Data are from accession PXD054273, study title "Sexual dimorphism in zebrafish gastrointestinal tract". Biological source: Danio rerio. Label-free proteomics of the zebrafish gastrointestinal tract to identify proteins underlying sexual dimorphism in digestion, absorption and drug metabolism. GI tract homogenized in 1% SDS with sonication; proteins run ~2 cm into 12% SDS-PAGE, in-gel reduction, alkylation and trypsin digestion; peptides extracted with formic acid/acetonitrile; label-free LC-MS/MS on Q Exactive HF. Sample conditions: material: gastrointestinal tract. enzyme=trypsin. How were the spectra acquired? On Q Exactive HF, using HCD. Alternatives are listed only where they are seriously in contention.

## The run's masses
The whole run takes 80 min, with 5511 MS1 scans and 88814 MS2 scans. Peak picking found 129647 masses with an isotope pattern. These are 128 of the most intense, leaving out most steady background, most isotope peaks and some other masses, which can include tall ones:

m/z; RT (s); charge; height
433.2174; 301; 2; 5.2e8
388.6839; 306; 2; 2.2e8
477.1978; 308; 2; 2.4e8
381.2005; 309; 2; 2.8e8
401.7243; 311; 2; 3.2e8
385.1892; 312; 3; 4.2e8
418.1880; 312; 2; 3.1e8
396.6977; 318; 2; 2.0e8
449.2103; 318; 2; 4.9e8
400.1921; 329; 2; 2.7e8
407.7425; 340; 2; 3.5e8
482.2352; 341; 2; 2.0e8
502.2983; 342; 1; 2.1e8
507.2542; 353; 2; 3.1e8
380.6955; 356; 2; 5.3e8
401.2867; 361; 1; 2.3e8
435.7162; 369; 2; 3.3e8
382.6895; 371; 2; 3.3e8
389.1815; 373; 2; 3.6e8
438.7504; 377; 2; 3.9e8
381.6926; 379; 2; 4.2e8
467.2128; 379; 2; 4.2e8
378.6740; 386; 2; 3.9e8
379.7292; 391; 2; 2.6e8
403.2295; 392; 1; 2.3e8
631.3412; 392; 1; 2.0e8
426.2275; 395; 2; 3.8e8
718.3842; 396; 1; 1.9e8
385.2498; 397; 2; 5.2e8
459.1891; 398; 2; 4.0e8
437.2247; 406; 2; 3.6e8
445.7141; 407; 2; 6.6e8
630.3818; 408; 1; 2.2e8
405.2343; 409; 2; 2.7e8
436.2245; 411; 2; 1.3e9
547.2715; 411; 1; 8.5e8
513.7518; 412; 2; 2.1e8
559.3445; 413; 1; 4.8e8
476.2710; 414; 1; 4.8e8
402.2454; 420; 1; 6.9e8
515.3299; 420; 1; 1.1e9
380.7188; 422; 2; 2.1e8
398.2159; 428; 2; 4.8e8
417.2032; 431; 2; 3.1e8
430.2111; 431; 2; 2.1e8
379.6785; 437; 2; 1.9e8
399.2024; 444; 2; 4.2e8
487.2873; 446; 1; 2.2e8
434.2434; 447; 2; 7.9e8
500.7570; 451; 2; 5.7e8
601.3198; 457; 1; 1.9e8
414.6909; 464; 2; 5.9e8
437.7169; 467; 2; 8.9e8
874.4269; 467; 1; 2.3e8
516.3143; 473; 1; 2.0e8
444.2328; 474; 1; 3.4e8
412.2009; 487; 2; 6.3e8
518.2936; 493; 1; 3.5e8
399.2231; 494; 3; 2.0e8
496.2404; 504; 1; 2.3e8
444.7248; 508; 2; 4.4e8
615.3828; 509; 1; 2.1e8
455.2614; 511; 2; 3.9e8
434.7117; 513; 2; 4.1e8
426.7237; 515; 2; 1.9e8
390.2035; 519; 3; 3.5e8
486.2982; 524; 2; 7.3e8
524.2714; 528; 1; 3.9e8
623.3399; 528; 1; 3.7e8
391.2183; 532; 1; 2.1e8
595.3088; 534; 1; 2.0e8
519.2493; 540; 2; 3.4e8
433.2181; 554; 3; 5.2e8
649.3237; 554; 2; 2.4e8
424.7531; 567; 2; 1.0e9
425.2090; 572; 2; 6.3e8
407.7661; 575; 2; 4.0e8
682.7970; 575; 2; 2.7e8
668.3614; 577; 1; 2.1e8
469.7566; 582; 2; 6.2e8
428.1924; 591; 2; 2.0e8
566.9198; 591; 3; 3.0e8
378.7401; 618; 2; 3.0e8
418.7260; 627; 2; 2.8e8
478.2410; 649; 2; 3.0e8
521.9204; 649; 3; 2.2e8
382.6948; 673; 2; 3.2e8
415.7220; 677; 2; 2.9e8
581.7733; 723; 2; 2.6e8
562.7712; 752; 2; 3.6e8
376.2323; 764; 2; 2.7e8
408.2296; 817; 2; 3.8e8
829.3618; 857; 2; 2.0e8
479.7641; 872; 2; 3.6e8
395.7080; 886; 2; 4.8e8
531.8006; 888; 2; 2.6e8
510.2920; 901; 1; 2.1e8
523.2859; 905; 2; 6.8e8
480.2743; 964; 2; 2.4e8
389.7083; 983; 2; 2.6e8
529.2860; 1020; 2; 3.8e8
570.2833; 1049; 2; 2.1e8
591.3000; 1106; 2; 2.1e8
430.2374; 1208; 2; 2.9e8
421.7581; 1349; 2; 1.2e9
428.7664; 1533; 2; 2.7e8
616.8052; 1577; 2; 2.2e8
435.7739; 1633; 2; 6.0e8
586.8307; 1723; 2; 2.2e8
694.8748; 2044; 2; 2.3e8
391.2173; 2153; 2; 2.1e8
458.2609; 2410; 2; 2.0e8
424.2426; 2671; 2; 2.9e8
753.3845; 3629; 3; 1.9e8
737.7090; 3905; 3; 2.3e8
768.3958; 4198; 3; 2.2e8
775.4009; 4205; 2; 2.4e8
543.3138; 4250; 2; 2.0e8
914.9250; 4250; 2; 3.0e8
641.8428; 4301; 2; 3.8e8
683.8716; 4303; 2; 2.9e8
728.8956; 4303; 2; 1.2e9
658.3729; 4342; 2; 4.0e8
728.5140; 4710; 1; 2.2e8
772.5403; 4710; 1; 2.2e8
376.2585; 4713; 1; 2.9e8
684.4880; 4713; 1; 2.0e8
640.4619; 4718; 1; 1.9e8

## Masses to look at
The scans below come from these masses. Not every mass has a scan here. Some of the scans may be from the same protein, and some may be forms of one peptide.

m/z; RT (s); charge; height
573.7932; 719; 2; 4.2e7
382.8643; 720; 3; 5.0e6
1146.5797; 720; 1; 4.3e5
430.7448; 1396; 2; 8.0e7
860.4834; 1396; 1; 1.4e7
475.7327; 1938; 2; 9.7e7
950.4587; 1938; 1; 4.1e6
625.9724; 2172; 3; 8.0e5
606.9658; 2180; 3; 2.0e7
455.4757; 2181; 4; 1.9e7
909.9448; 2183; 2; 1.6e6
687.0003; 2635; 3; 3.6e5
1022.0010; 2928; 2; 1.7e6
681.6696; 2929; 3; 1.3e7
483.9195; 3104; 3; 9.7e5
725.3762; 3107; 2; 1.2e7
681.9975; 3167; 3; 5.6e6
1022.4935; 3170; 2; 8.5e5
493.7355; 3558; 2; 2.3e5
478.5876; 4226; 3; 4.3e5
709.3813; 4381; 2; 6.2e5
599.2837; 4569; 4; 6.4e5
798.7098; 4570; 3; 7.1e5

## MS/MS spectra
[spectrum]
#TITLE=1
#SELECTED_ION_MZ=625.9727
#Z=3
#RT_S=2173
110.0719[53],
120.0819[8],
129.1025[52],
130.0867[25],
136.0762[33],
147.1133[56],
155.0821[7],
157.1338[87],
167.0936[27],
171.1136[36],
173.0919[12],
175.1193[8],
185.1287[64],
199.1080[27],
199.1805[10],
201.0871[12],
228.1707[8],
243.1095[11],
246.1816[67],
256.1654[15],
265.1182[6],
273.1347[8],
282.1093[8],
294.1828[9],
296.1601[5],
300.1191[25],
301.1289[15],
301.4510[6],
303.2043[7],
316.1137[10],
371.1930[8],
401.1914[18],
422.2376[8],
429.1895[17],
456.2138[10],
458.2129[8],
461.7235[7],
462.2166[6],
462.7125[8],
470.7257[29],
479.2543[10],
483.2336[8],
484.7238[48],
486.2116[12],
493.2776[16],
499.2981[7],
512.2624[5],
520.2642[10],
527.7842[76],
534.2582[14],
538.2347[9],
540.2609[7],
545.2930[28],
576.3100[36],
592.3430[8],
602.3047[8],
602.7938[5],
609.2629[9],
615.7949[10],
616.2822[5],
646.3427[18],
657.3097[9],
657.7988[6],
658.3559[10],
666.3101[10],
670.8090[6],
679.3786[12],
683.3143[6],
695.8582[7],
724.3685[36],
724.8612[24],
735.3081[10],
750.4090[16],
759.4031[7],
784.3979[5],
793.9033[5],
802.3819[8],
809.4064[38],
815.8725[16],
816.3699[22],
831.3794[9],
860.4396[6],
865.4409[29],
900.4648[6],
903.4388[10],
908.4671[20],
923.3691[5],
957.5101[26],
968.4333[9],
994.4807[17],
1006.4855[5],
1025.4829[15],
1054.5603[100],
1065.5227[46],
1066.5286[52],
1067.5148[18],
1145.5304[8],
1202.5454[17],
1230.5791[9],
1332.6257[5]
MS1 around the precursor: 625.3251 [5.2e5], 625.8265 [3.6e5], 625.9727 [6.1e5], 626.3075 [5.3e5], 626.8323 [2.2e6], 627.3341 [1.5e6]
Likeliest peptide: GAYHPFTH(+57.02)VYTPSDVK - about even or GAYH(+57.02)PFTHVYTPSDVK - less likely
The doubt is over which residue is modified.
From: Beta-hexosaminidase (hexb, A2BHD8), if the peptide is right
Peak identities, assuming the first:
m/z 246.1816: y2
m/z 147.1133: y1
m/z 110.0719: imm(H)
m/z 129.1025: y1-H2O
m/z 484.7238: b8 2+
m/z 809.4064: y7
m/z 724.3685: y12 2+
m/z 136.0762: imm(Y)
m/z 545.2930: y5
m/z 300.1191: internal-PSD
m/z 130.0867: y1-NH3
m/z 816.3699: b14 2+ iso1
m/z 908.4671: y8
m/z 646.3427: y6
m/z 401.1914: a4
m/z 1067.5148: b9
m/z 429.1895: b4
m/z 815.8725: b14 2+
m/z 534.2582: b9 2+
m/z 615.7949: b10 2+
m/z 666.3101: b11 2+
m/z 968.4333: b8
m/z 1230.5791: b10
m/z 657.3097: b11-H2O 2+
m/z 602.3047: y10 2+
m/z 282.1093: internal-PSD-H2O
m/z 228.1707: y2-H2O
m/z 483.2336: internal-HPFT
m/z 120.0819: imm(F)
m/z 540.2609: internal-PFTH(+57.02)

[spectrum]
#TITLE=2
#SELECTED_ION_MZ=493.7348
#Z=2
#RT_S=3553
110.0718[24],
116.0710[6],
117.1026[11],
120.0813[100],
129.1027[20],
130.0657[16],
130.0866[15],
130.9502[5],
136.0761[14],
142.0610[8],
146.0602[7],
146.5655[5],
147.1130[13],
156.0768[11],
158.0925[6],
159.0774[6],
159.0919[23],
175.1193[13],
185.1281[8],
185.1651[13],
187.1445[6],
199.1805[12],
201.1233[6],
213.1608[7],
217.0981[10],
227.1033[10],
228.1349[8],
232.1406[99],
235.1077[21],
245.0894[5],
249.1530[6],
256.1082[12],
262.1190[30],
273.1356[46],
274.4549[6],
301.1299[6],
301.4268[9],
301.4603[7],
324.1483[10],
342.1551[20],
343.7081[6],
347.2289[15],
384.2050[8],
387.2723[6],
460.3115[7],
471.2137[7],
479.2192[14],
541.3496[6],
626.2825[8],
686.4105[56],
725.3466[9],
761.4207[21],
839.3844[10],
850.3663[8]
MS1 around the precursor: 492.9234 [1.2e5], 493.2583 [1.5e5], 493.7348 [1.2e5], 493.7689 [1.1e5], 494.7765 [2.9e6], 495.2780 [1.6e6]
Likeliest peptide: FNVFHWH - almost certain
From: Beta-hexosaminidase (hexb, A2BHD8)
Peak identities:
m/z 120.0813: imm(F)
m/z 262.1190: b2
m/z 110.0718: imm(H)
m/z 159.0919: imm(W)
m/z 342.1551: y2
m/z 479.2192: y3
m/z 156.0768: y1
m/z 839.3844: y6
m/z 725.3466: y5
m/z 626.2825: y4
m/z 384.2050: internal-VFH
m/z 471.2137: internal-FHW
m/z 245.0894: b2-NH3

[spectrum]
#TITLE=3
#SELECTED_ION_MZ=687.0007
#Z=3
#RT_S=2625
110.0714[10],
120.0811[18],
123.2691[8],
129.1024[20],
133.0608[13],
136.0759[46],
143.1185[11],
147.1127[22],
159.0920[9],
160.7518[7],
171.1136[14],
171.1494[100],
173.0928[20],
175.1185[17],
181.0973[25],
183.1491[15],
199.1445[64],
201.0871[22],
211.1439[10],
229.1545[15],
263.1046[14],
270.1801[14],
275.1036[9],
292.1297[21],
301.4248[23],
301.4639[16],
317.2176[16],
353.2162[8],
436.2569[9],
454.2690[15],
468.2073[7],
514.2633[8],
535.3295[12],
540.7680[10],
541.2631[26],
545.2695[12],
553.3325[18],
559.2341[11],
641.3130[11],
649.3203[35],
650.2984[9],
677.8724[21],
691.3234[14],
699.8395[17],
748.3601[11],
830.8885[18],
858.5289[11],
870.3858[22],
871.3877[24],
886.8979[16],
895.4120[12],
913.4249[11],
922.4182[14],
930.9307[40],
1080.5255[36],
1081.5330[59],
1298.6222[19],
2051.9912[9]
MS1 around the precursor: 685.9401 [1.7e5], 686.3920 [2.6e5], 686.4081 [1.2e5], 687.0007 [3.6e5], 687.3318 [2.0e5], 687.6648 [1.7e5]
Likeliest peptide: VVAEFDTP(+15.99)GHTQSWGNGIK - less likely
From: Beta-hexosaminidase (hexb, A2BHD8), if the peptide is right
Peak identities:
m/z 171.1494: a2
m/z 199.1445: b2
m/z 930.9307: y17 2+
m/z 649.3203: y12 2+
m/z 147.1127: y1
m/z 129.1024: y1-H2O
m/z 120.0811: imm(F)
m/z 830.8885: y15 2+
m/z 699.8395: y13 2+
m/z 317.2176: y3
m/z 886.8979: y16-NH3 2+
m/z 270.1801: b3
m/z 922.4182: y17-NH3 2+
m/z 691.3234: y13-NH3 2+
m/z 895.4120: y16 2+
m/z 748.3601: y14-H2O 2+
m/z 110.0714: imm(H)
m/z 159.0920: imm(W)

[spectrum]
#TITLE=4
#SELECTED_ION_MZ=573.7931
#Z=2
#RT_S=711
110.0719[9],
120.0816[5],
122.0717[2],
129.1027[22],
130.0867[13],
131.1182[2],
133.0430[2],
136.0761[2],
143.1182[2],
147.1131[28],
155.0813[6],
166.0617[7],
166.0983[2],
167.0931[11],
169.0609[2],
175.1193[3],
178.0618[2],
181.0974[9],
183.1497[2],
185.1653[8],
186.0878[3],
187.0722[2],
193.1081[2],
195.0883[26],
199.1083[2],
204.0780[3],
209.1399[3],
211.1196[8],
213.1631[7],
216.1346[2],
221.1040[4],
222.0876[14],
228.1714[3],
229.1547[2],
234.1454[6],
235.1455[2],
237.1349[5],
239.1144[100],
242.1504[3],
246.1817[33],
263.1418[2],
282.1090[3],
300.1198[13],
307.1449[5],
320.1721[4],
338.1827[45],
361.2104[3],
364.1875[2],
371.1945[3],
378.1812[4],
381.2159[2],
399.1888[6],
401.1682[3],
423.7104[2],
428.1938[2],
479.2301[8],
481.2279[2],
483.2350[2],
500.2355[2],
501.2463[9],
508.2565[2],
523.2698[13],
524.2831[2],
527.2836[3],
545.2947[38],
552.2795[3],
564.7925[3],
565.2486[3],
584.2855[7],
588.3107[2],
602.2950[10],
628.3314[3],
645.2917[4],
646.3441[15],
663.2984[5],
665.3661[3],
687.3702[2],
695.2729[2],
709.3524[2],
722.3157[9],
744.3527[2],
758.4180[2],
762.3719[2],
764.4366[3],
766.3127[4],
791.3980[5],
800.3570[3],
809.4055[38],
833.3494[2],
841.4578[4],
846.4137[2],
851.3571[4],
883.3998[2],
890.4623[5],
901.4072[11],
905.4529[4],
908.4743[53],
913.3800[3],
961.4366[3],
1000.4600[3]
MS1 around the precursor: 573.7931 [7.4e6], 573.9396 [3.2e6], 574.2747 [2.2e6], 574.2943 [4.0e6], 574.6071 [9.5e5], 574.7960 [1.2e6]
Likeliest peptide: THVYTPSDVK - almost certain
From: Beta-hexosaminidase (hexb, A2BHD8)
Peak identities:
m/z 239.1144: b2
m/z 908.4743: y8
m/z 338.1827: b3
m/z 545.2947: y5
m/z 809.4055: y7
m/z 246.1817: y2
m/z 147.1131: y1
m/z 129.1027: y1-H2O
m/z 646.3441: y6
m/z 523.2698: y9 2+
m/z 130.0867: y1-NH3
m/z 300.1198: internal-PSD
m/z 901.4072: b8
m/z 602.2950: b5
m/z 110.0719: imm(H)
m/z 501.2463: b4
m/z 181.0974: internal-TP-H2O
m/z 211.1196: a2
m/z 584.2855: b5-H2O
m/z 399.1888: internal-PSDV
m/z 237.1349: internal-HV
m/z 791.3980: y7-H2O
m/z 890.4623: y8-H2O
m/z 320.1721: b3-H2O
m/z 221.1040: b2-H2O
m/z 361.2104: y3
m/z 228.1714: y2-H2O
m/z 564.7925: precursor-H2O 2+
m/z 209.1399: internal-HV-CO
m/z 401.1682: internal-TPSD
m/z 282.1090: internal-PSD-H2O
m/z 527.2836: y5-H2O
m/z 628.3314: y6-H2O
m/z 364.1875: internal-VYT
m/z 483.2350: b4-H2O
m/z 136.0761: imm(Y)
m/z 263.1418: internal-VY
m/z 199.1083: internal-TP
m/z 229.1547: y2-NH3
m/z 235.1455: internal-VY-CO
m/z 883.3998: b8-H2O

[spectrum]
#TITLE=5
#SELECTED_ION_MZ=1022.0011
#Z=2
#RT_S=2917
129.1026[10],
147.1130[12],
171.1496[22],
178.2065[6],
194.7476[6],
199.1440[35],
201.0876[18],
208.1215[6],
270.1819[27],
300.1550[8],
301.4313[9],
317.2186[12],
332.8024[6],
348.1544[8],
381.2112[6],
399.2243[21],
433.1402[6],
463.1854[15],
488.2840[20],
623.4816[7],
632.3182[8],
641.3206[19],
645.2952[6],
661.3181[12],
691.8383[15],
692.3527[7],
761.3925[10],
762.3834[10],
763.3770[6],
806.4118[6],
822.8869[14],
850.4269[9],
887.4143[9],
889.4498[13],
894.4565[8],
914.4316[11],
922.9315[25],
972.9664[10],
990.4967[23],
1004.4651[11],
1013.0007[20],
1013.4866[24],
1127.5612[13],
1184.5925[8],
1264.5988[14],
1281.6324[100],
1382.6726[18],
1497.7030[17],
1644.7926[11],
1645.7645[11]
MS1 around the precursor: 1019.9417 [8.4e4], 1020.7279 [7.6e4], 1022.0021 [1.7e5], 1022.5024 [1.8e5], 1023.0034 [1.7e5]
Likeliest peptide: VVAEFDTPGHTQSWGNGIK - almost certain
From: Beta-hexosaminidase (hexb, A2BHD8)
Peak identities:
m/z 1281.6324: y12
m/z 199.1440: b2
m/z 270.1819: b3
m/z 922.9315: y17 2+
m/z 1013.4866: precursor-NH3 2+
m/z 990.4967: y9
m/z 171.1496: a2
m/z 399.2243: b4
m/z 488.2840: y5
m/z 1013.0007: precursor-H2O 2+
m/z 641.3206: y12 2+
m/z 1382.6726: y13
m/z 201.0876: internal-AE
m/z 1497.7030: y14
m/z 463.1854: internal-AEFD
m/z 691.8383: y13 2+
m/z 822.8869: y15 2+
m/z 1264.5988: b12-H2O
m/z 1127.5612: y10
m/z 889.4498: y8
m/z 661.3181: b6
m/z 147.1130: y1
m/z 317.2186: y3
m/z 1644.7926: y15
m/z 761.3925: y7
m/z 129.1026: y1-H2O
m/z 887.4143: y16 2+
m/z 300.1550: internal-VAE
m/z 1184.5925: y11
m/z 348.1544: internal-AEF
m/z 632.3182: y12-H2O 2+
m/z 381.2112: b4-H2O

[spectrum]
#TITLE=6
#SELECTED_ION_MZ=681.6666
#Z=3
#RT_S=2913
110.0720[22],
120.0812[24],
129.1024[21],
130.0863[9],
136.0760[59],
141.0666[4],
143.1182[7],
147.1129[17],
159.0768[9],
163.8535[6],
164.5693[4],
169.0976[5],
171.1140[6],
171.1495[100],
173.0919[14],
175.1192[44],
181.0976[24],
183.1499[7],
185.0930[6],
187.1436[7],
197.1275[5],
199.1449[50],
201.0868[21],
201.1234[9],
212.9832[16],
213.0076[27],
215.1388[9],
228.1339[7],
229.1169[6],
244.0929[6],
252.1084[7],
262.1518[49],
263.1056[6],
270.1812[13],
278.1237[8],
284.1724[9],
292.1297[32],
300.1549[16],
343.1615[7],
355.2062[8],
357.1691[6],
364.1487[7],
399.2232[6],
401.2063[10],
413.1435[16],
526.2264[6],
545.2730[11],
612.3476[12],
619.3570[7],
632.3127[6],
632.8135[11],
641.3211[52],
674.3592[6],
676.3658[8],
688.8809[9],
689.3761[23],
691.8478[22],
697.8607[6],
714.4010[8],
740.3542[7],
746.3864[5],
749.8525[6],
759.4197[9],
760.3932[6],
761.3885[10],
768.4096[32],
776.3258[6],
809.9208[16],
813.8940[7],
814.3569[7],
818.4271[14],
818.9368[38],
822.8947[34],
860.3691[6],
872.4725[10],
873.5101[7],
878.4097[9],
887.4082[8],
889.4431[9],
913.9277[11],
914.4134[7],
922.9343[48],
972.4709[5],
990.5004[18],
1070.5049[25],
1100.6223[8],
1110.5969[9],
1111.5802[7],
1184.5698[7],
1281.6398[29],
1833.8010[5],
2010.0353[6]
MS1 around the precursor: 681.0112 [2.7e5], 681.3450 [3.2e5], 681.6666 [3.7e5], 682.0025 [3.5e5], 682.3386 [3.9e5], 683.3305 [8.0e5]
Same neutral mass as scan 5, at another charge and at about the same time. The peaks in common include scan 5's y9, y11, y12, y12 2+, y13 2+, y15 2+, y16 2+ and y17 2+.
Likeliest peptide: VVAEFDTPGHTQSWGNGIK - almost certain
From: Beta-hexosaminidase (hexb, A2BHD8)
Peak identities:
m/z 171.1495: a2
m/z 641.3211: y12 2+
m/z 199.1449: b2
m/z 922.9343: y17 2+
m/z 822.8947: y15 2+
m/z 1281.6398: y12
m/z 120.0812: imm(F)
m/z 110.0720: imm(H)
m/z 691.8478: y13 2+
m/z 129.1024: y1-H2O
m/z 990.5004: y9
m/z 147.1129: y1
m/z 300.1549: internal-VAE
m/z 270.1812: b3
m/z 913.9277: y17-H2O 2+
m/z 632.8135: b12-H2O 2+
m/z 761.3885: y7
m/z 878.4097: y16-H2O 2+
m/z 130.0863: y1-NH3
m/z 889.4431: y8
m/z 887.4082: y16 2+
m/z 1184.5698: y11
m/z 813.8940: y15-H2O 2+
m/z 364.1487: internal-FDT
m/z 740.3542: y14-H2O 2+
m/z 914.4134: y17-NH3 2+
m/z 399.2232: b4
m/z 674.3592: y6
m/z 632.3127: y12-H2O 2+
m/z 972.4709: y18 2+

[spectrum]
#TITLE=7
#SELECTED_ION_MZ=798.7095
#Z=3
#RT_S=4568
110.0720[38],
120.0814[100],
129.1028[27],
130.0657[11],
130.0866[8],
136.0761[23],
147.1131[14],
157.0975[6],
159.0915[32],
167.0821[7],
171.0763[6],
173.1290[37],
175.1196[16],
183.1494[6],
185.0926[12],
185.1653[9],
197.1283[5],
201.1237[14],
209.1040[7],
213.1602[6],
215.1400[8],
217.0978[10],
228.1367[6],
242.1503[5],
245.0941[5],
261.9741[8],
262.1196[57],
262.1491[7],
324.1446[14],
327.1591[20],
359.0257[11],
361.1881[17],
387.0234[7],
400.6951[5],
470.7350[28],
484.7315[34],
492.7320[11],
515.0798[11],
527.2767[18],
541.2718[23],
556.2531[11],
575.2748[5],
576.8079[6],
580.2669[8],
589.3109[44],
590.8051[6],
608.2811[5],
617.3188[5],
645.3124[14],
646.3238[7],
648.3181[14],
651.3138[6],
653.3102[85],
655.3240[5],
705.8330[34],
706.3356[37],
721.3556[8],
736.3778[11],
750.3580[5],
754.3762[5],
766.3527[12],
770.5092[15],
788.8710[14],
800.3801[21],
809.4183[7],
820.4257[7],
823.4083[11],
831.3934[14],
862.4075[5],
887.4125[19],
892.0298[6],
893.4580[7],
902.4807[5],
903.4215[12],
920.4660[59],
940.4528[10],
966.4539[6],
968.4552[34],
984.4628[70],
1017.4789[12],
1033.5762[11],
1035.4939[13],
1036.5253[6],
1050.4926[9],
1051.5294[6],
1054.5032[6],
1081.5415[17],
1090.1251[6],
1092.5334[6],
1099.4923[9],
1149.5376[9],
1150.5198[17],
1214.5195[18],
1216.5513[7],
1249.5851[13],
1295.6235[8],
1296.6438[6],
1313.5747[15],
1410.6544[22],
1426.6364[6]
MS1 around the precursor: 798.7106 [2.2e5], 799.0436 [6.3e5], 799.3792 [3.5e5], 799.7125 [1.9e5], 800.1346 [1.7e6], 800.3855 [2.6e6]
Likeliest peptide: FNVFHWHIVDDPSFPFM(+15.99)SR - almost certain
From: Beta-hexosaminidase (hexb, A2BHD8)
Peak identities:
m/z 120.0814: imm(F)
m/z 653.3102: y5
m/z 984.4628: y8
m/z 920.4660: y8-CH4SO
m/z 262.1196: b2
m/z 589.3109: y5-CH4SO
m/z 110.0720: imm(H)
m/z 706.3356: b11 2+ iso1
m/z 968.4552: b7
m/z 705.8330: b11 2+
m/z 484.7315: b7 2+
m/z 159.0915: imm(W)
m/z 541.2718: b8 2+
m/z 1410.6544: b11
m/z 800.3801: y6
m/z 327.1591: y5 2+
m/z 887.4125: y7
m/z 1214.5195: y10
m/z 361.1881: b3
m/z 1081.5415: b8
m/z 1150.5198: y10-CH4SO
m/z 175.1196: y1
m/z 1313.5747: y11
m/z 831.3934: b6
m/z 648.3181: b10 2+
m/z 788.8710: b13-H2O 2+
m/z 645.3124: b5
m/z 324.1446: internal-HW
m/z 1035.4939: y9-CH4SO
m/z 1249.5851: y11-CH4SO
m/z 1017.4789: y16 2+
m/z 185.0926: internal-PS
m/z 556.2531: y4
m/z 492.7320: y8 2+
m/z 736.3778: y6-CH4SO
m/z 823.4083: y7-CH4SO
m/z 1099.4923: y9
m/z 185.1653: internal-IV-CO
m/z 1295.6235: b10
m/z 167.0821: internal-PS-H2O
m/z 262.1491: y2
m/z 966.4539: y8-H2O
m/z 157.0975: internal-PS-CO
m/z 590.8051: b9 2+
m/z 213.1602: internal-IV
m/z 617.3188: a5
m/z 862.4075: b14-H2O 2+
m/z 400.6951: y6 2+
m/z 245.0941: b2-NH3

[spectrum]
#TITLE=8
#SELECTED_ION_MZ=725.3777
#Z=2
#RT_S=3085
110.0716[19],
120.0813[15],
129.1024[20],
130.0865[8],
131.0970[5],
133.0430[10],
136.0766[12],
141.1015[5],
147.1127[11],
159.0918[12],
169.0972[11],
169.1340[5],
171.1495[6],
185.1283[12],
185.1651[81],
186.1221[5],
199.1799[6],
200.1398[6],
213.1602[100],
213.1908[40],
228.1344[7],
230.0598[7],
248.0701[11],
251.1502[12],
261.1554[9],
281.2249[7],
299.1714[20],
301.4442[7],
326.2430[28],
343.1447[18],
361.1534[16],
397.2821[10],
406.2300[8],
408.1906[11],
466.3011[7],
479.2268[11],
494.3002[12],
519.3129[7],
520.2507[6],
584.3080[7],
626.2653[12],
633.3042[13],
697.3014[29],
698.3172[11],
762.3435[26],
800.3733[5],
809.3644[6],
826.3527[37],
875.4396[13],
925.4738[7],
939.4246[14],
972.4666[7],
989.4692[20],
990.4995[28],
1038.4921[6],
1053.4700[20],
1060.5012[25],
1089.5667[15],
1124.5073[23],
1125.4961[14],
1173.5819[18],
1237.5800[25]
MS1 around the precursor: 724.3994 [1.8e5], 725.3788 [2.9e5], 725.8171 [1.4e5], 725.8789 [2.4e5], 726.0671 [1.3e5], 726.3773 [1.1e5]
Likeliest peptide: VILANLEAM(+15.99)AM(+15.99)NK - almost certain
From: Beta-hexosaminidase (hexb, A2BHD8)
Peak identities:
m/z 213.1602: b2
m/z 185.1651: a2
m/z 826.3527: y7
m/z 697.3014: y6
m/z 326.2430: b3
m/z 762.3435: y7-CH4SO
m/z 1237.5800: y11
m/z 1060.5012: y10-CH4SO
m/z 1124.5073: y10
m/z 1053.4700: y9
m/z 299.1714: internal-LAN
m/z 129.1024: y1-H2O
m/z 989.4692: y9-CH4SO
m/z 939.4246: y8
m/z 633.3042: y6-CH4SO
m/z 494.3002: b5-NH3
m/z 185.1283: internal-LA
m/z 626.2653: y5
m/z 147.1127: y1
m/z 479.2268: y4
m/z 408.1906: y3
m/z 397.2821: b4
m/z 261.1554: y2
m/z 130.0865: y1-NH3
m/z 228.1344: internal-NL
m/z 200.1398: internal-NL-CO

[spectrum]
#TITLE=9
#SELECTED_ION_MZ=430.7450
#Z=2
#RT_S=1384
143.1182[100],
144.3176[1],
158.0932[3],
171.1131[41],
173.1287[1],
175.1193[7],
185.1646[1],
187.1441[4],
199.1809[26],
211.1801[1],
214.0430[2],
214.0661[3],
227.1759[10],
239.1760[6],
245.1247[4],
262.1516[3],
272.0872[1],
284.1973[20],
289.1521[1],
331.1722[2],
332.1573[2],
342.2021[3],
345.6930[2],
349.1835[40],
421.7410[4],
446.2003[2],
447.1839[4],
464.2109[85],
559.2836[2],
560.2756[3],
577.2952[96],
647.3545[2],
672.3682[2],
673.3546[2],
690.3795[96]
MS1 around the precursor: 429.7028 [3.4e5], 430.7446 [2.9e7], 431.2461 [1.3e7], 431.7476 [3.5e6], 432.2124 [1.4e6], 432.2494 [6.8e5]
Likeliest peptide: GILLDSSR - highly likely
From: Beta-hexosaminidase (hexb, A2BHD8)
Peak identities:
m/z 143.1182: a2
m/z 577.2952: y5
m/z 690.3795: y6
m/z 464.2109: y4
m/z 171.1131: b2
m/z 349.1835: y3
m/z 199.1809: internal-IL-CO
m/z 284.1973: b3
m/z 227.1759: internal-IL
m/z 175.1193: y1
m/z 421.7410: precursor-H2O 2+
m/z 447.1839: y4-NH3
m/z 245.1247: y2-NH3
m/z 262.1516: y2
m/z 158.0932: y1-NH3
m/z 342.2021: internal-LLD
m/z 446.2003: y4-H2O
m/z 332.1573: y3-NH3
m/z 673.3546: y6-NH3
m/z 345.6930: y6 2+
m/z 559.2836: y5-H2O
m/z 672.3682: y6-H2O
m/z 331.1722: y3-H2O
m/z 289.1521: y5 2+

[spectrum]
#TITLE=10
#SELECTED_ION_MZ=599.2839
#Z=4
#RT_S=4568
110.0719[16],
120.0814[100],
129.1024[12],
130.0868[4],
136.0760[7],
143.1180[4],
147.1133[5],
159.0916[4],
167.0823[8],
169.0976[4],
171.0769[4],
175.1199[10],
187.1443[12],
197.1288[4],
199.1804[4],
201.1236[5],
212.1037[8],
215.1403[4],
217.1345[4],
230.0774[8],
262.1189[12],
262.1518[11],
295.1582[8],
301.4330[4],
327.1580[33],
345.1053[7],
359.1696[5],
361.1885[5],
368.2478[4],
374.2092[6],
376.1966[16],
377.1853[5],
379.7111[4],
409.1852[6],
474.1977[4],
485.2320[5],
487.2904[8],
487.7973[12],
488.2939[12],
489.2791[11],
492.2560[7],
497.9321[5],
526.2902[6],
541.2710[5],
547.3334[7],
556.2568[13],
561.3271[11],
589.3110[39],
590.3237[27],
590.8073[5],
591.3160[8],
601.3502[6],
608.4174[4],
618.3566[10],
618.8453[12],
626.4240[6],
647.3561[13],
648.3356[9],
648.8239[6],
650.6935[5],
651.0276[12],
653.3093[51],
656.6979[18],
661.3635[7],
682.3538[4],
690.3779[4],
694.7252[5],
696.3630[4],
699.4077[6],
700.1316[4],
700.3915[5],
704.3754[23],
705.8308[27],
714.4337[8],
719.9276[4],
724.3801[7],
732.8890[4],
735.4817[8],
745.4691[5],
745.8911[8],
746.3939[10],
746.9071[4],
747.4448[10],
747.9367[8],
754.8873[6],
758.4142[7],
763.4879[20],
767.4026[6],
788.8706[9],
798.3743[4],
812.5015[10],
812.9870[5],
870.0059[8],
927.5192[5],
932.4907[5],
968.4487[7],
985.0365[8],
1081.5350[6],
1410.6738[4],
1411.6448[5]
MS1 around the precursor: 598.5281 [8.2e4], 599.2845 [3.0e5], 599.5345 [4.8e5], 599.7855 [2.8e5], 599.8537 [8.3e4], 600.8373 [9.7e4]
The same neutral mass as scan 7, at another charge and at about the same time. The peaks in common include that scan's b9 2+, b11, b11 2+, y1, y2, y4, y5 and y5 2+.
Likeliest peptide: FNVFHWHIVDDPSFPFM(+15.99)SR - almost certain
From: Beta-hexosaminidase (hexb, A2BHD8)
Peak identities:
m/z 120.0814: imm(F)
m/z 653.3093: y5
m/z 589.3110: y5-CH4SO
m/z 327.1580: y5 2+
m/z 705.8308: b11 2+
m/z 110.0719: imm(H)
m/z 556.2568: y4
m/z 262.1189: b2
m/z 262.1518: y2
m/z 175.1199: y1
m/z 788.8706: b13-H2O 2+
m/z 295.1582: y5-CH4SO 2+
m/z 968.4487: b7
m/z 492.2560: y4-CH4SO
m/z 1081.5350: b8
m/z 409.1852: y3
m/z 361.1885: b3
m/z 541.2710: b8 2+
m/z 590.8073: b9 2+
m/z 1410.6738: b11
m/z 159.0916: imm(W)

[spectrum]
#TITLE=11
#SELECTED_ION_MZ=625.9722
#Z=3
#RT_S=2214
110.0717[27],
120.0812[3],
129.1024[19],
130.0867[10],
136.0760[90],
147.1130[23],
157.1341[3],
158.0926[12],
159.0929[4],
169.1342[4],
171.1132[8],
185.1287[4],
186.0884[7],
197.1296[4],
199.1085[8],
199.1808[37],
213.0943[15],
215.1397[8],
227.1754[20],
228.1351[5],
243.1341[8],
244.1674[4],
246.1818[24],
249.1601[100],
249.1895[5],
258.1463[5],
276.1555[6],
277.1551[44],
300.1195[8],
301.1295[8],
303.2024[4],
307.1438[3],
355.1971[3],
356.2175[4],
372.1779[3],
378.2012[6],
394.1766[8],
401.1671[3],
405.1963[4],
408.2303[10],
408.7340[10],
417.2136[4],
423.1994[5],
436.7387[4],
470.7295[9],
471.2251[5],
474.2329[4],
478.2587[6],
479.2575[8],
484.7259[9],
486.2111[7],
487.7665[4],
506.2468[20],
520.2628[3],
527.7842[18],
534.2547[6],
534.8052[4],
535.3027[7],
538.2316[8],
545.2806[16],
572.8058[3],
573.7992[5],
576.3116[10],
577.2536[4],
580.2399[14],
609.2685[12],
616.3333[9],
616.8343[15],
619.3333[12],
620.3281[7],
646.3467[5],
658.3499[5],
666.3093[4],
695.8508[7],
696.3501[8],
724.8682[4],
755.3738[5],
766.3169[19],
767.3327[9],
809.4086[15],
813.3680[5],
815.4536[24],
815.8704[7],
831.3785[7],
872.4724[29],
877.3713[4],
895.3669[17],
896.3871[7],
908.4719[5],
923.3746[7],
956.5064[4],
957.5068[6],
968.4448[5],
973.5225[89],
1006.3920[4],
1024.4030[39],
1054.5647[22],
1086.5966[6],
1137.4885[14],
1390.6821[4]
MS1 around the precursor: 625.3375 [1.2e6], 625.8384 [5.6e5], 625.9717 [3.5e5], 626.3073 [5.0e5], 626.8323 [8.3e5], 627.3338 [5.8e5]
Likeliest peptide: GAYH(+57.02)PFTHVYTPSDVK - about even or (+57.02)-GAYHPFTHVYTPSDVK - less likely
The doubt is over which residue is modified.
From: Beta-hexosaminidase (hexb, A2BHD8), if the peptide is right
Peak identities, assuming the first:
m/z 136.0760: imm(Y)
m/z 110.0717: imm(H)
m/z 246.1818: y2
m/z 147.1130: y1
m/z 129.1024: y1-H2O
m/z 809.4086: y7
m/z 130.0867: y1-NH3
m/z 484.7259: b8 2+
m/z 300.1195: internal-PSD
m/z 696.3501: y12 2+ iso1
m/z 815.8704: b14 2+
m/z 695.8508: y12 2+
m/z 831.3785: b7
m/z 486.2111: b4
m/z 534.2547: b9 2+
m/z 968.4448: b8
m/z 573.7992: y10 2+
m/z 646.3467: y6
m/z 908.4719: y8
m/z 813.3680: b7-H2O
m/z 1390.6821: y12
m/z 666.3093: b11 2+
m/z 401.1671: internal-TPSD
m/z 120.0812: imm(F)

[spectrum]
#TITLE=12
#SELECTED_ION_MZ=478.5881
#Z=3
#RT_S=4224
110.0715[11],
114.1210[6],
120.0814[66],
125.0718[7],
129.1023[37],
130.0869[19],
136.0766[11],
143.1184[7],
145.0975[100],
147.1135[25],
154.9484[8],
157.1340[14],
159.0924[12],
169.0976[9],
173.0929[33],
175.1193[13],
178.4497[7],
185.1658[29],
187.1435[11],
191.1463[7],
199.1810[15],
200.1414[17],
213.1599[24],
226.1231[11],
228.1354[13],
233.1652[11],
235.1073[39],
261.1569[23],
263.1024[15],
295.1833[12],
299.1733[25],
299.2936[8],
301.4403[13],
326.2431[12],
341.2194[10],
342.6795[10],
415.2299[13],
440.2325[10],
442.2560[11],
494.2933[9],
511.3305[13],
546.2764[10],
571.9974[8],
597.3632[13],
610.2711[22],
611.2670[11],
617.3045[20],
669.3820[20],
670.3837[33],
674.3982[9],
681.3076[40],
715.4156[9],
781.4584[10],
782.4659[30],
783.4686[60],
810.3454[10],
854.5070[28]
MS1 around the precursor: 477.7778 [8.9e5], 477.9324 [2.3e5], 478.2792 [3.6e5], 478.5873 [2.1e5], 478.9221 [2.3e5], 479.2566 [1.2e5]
Relative to scan 8, this peptide measures about 16.00 Da lighter. Recurring here: scan 8's b2, b3, y1 and y2. Moved by the same mass: that scan's y5 to 610.2711, y6 to 681.3076, y7 to 810.3454.
Likeliest peptide: VILANLEAMAM(+15.99)NK - about even or VILANLEAM(+15.99)AMNK - about even
The doubt is over which residue is modified.
From: Beta-hexosaminidase (hexb, A2BHD8)
Peak identities, assuming the first:
m/z 681.3076: y6
m/z 129.1023: y1-H2O
m/z 185.1658: a2
m/z 147.1135: y1
m/z 299.1733: internal-LAN
m/z 213.1599: b2
m/z 261.1569: y2
m/z 610.2711: y5
m/z 130.0869: y1-NH3
m/z 511.3305: b5
m/z 415.2299: y4-CH4SO
m/z 326.2431: b3
m/z 810.3454: y7
m/z 546.2764: y5-CH4SO
m/z 494.2933: b5-NH3

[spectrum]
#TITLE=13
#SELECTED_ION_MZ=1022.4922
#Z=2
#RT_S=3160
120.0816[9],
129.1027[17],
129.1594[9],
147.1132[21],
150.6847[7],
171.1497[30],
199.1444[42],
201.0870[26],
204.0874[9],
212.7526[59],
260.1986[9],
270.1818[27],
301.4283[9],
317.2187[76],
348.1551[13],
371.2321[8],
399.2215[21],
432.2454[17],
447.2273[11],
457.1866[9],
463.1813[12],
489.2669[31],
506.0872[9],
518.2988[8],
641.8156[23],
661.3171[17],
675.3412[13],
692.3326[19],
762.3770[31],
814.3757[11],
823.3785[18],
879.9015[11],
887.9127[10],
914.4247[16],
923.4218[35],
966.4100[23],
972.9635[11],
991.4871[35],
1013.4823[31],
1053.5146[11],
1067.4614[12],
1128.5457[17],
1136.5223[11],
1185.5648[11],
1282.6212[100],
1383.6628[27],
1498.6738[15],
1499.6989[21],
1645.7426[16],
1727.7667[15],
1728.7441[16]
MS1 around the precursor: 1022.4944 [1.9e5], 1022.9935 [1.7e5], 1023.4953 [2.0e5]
Against scan 5, this peptide measures about 0.98 Da heavier. The peaks in common include scan 5's b2, b3, b4, b6, y1 and y3. Shifted by that mass: that scan's y5 to 489.2669, y9 to 991.4871, y10 to 1128.5457, y11 to 1185.5648, y13 to 1383.6628.
Likeliest peptide: VVAEFDTPGHTQSWGN(+0.98)GIK - almost certain
From: Beta-hexosaminidase (hexb, A2BHD8)
Peak identities:
m/z 1282.6212: b12
m/z 317.2187: y3
m/z 199.1444: b2
m/z 923.4218: y17 2+
m/z 991.4871: y9
m/z 489.2669: y5
m/z 1013.4823: precursor-H2O 2+
m/z 762.3770: b7
m/z 171.1497: a2
m/z 270.1818: b3
m/z 1383.6628: y13
m/z 201.0870: internal-AE
m/z 641.8156: b12 2+
m/z 399.2215: b4
m/z 147.1132: y1
m/z 692.3326: y13 2+
m/z 823.3785: y15 2+
m/z 1128.5457: y10
m/z 432.2454: y4
m/z 661.3171: b6
m/z 129.1027: y1-H2O
m/z 914.4247: y17-H2O 2+
m/z 1645.7426: y15
m/z 1727.7667: b16
m/z 1498.6738: y14
m/z 675.3412: y6
m/z 348.1551: internal-AEF
m/z 463.1813: internal-AEFD
m/z 1185.5648: y11
m/z 1053.5146: b10
m/z 447.2273: internal-VAEF
m/z 972.9635: y18 2+
m/z 1136.5223: b11-H2O
m/z 814.3757: y15-H2O 2+
m/z 887.9127: y16 2+
m/z 260.1986: y2
m/z 120.0816: imm(F)
m/z 371.2321: a4

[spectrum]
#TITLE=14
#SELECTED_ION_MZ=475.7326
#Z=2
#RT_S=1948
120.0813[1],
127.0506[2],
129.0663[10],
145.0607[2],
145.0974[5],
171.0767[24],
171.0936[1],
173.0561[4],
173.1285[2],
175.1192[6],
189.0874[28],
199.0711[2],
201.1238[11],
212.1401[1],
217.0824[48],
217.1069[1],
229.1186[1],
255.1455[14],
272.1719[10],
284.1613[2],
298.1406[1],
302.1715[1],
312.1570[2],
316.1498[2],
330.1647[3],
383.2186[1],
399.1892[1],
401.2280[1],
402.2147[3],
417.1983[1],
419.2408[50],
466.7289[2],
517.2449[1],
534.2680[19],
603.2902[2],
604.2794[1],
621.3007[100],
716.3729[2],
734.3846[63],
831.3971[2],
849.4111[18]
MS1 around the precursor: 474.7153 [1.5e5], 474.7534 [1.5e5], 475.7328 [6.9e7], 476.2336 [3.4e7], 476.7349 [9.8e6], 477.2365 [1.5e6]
Likeliest peptide: TDISDFPR - almost certain
From: Beta-hexosaminidase (hexb, A2BHD8)
Peak identities:
m/z 621.3007: y5
m/z 734.3846: y6
m/z 419.2408: y3
m/z 217.0824: b2
m/z 189.0874: a2
m/z 534.2680: y4
m/z 849.4111: y7
m/z 255.1455: y2-NH3
m/z 201.1238: internal-IS
m/z 272.1719: y2
m/z 175.1192: y1
m/z 330.1647: b3
m/z 402.2147: y3-NH3
m/z 716.3729: y6-H2O
m/z 603.2902: y5-H2O
m/z 173.1285: internal-IS-CO
m/z 199.0711: b2-H2O
m/z 312.1570: b3-H2O
m/z 316.1498: internal-DIS
m/z 831.3971: y7-H2O
m/z 466.7289: precursor-H2O 2+
m/z 399.1892: b4-H2O
m/z 604.2794: y5-NH3
m/z 229.1186: internal-DI
m/z 417.1983: b4
m/z 120.0813: imm(F)
m/z 302.1715: a3
m/z 517.2449: y4-NH3
m/z 298.1406: internal-DIS-H2O
m/z 401.2280: y3-H2O

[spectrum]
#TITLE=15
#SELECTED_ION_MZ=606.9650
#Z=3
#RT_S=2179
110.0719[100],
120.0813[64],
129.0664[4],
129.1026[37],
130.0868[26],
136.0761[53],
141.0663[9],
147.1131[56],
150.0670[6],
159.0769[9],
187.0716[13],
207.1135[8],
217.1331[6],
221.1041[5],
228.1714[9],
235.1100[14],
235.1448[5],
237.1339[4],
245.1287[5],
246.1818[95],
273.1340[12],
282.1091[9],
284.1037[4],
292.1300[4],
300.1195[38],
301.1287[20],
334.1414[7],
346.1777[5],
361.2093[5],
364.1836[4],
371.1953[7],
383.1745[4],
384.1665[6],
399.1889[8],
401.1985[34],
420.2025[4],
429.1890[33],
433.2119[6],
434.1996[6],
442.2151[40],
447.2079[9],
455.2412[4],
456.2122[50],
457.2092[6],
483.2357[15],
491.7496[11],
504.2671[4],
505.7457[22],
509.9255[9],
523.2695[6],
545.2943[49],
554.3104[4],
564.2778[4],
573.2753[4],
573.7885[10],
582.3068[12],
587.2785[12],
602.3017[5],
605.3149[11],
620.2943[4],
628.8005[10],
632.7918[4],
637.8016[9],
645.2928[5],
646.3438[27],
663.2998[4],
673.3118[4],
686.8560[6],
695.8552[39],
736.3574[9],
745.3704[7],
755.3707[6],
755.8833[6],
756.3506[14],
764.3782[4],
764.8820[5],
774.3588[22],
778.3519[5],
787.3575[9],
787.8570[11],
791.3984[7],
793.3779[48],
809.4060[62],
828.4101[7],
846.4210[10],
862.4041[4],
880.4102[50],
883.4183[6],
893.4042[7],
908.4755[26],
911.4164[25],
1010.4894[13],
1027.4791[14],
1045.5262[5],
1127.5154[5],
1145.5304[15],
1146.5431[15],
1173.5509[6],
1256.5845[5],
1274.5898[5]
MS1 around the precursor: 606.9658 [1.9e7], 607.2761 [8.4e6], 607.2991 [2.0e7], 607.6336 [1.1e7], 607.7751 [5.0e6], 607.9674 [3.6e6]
Relative to scan 4, the neutral mass is about 672.30 Da heavier. The peaks in common include scan 4's y1, y2, y3, y5, y6, y7, y8 and y9 2+. Moved by the same mass: that scan's b2 to 911.4164 (b8 here), b3 to 1010.4894 (b9 here), b4 to 1173.5509 (b10 here), b5 to 1274.5898 (b11 here).
Likeliest peptide: GAYHPFTHVYTPSDVK - almost certain
From: Beta-hexosaminidase (hexb, A2BHD8)
Peak identities:
m/z 110.0719: imm(H)
m/z 246.1818: y2
m/z 120.0813: imm(F)
m/z 809.4060: y7
m/z 147.1131: y1
m/z 136.0761: imm(Y)
m/z 456.2122: b8 2+
m/z 545.2943: y5
m/z 695.8552: y12 2+
m/z 300.1195: internal-PSD
m/z 129.1026: y1-H2O
m/z 429.1890: b4
m/z 646.3438: y6
m/z 130.0868: y1-NH3
m/z 908.4755: y8
m/z 911.4164: b8
m/z 505.7457: b9 2+
m/z 774.3588: b7
m/z 301.1287: internal-YH
m/z 483.2357: internal-HPFT
m/z 235.1100: internal-AY
m/z 756.3506: b7-H2O
m/z 1010.4894: b9
m/z 273.1340: internal-YH-CO
m/z 587.2785: b10 2+
m/z 582.3068: internal-PFTHV
m/z 787.8570: b14 2+ iso1
m/z 628.8005: b11-H2O 2+
m/z 573.7885: y10 2+
m/z 447.2079: b8-H2O 2+
m/z 509.9255: y13 3+
m/z 637.8016: b11 2+
m/z 787.3575: b14 2+
m/z 228.1714: y2-H2O
m/z 282.1091: internal-PSD-H2O
m/z 207.1135: internal-AY-CO
m/z 399.1889: internal-PSDV
m/z 893.4042: b8-H2O
m/z 745.3704: internal-PFTHVY
m/z 791.3984: y7-H2O
m/z 217.1331: internal-PF-CO
m/z 1173.5509: b10
m/z 883.4183: a8
m/z 523.2695: y9 2+
m/z 686.8560: y12-H2O 2+
m/z 1045.5262: y9
m/z 346.1777: internal-PFT
m/z 1256.5845: b11-H2O
m/z 764.8820: y13 2+ iso1
m/z 361.2093: y3
m/z 245.1287: internal-PF
m/z 778.3519: b14-H2O 2+
m/z 1274.5898: b11
m/z 764.3782: y13 2+
m/z 129.0664: b2
m/z 292.1300: b3
m/z 564.2778: y14 3+
m/z 237.1339: internal-HV
m/z 673.3118: b6

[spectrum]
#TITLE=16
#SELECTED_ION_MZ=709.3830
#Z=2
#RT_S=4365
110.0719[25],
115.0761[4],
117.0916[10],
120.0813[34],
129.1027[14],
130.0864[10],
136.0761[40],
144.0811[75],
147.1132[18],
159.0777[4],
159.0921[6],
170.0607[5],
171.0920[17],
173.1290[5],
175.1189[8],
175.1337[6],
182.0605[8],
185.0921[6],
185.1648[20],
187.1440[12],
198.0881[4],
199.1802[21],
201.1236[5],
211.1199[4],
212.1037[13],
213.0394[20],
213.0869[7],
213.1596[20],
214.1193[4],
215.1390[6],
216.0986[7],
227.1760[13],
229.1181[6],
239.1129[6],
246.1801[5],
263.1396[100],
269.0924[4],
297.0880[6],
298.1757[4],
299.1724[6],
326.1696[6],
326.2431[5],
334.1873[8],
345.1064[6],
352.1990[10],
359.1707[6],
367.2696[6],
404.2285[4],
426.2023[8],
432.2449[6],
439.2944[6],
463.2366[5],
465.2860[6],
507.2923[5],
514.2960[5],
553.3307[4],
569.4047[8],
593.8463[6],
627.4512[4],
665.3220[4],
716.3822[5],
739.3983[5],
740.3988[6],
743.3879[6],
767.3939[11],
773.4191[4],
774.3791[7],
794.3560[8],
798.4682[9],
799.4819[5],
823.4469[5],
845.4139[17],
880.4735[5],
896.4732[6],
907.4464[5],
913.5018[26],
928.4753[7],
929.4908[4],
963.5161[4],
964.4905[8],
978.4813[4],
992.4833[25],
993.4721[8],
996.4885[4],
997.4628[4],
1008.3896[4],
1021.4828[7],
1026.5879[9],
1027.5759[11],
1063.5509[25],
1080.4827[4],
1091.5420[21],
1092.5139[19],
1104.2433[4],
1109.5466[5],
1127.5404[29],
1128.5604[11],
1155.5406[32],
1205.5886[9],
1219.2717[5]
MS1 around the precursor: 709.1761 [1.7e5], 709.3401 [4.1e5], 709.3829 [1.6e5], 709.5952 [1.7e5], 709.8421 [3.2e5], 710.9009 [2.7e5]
Against scan 8, the neutral mass is about 31.99 Da lighter. The peaks in common include that scan's b2, b3 and y1. Shifted by that mass: that scan's y6 to 665.3220, y7 to 794.3560, y8 to 907.4464, y9 to 1021.4828, y10 to 1092.5139.
Likeliest peptide: VILANLEAMAMNK - highly likely
From: Beta-hexosaminidase (hexb, A2BHD8)
Peak identities:
m/z 185.1648: a2
m/z 213.1596: b2
m/z 1092.5139: y10
m/z 147.1132: y1
m/z 129.1027: y1-H2O
m/z 130.0864: y1-NH3
m/z 1205.5886: y11
m/z 794.3560: y7
m/z 1021.4828: y9
m/z 463.2366: y4
m/z 326.2431: b3
m/z 907.4464: y8
m/z 665.3220: y6

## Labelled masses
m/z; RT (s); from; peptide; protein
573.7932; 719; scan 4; THVYTPSDVK; hexb
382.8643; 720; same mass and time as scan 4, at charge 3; THVYTPSDVK; hexb
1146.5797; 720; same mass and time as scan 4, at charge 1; THVYTPSDVK; hexb
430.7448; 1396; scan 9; GILLDSSR; hexb
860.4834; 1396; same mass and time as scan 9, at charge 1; GILLDSSR; hexb
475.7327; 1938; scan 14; TDISDFPR; hexb
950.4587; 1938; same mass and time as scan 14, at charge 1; TDISDFPR; hexb
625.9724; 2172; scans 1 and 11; GAYHPFTH(+57.02)VYTPSDVK (uncertain); hexb, if the peptide is right
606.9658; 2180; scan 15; GAYHPFTHVYTPSDVK; hexb
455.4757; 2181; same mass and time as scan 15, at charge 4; GAYHPFTHVYTPSDVK; hexb
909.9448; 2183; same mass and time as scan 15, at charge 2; GAYHPFTHVYTPSDVK; hexb
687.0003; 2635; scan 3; VVAEFDTP(+15.99)GHTQSWGNGIK (only a guess); hexb, if the peptide is right
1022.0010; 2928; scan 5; VVAEFDTPGHTQSWGNGIK; hexb
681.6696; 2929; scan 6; VVAEFDTPGHTQSWGNGIK; hexb
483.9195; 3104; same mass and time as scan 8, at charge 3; VILANLEAM(+15.99)AM(+15.99)NK; hexb
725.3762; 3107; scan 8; VILANLEAM(+15.99)AM(+15.99)NK; hexb
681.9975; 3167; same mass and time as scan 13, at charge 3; VVAEFDTPGHTQSWGN(+0.98)GIK; hexb
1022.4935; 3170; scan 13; VVAEFDTPGHTQSWGN(+0.98)GIK; hexb
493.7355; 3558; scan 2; FNVFHWH; hexb
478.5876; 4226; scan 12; VILANLEAMAM(+15.99)NK (site uncertain); hexb
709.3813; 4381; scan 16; VILANLEAMAMNK; hexb
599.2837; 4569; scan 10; FNVFHWHIVDDPSFPFM(+15.99)SR; hexb
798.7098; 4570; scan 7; FNVFHWHIVDDPSFPFM(+15.99)SR; hexb

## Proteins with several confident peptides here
- Scans 2, 4, 5, 6, 7, 8, 9, 10, 12, 13, 14, 15 and 16: 8 peptides of Beta-hexosaminidase (hexb, A2BHD8). These scans cover residues 174-181, 186-193, 200-231, 240-255 and 268-286 of its 541 residues. Scans 1, 3 and 11 may belong here too.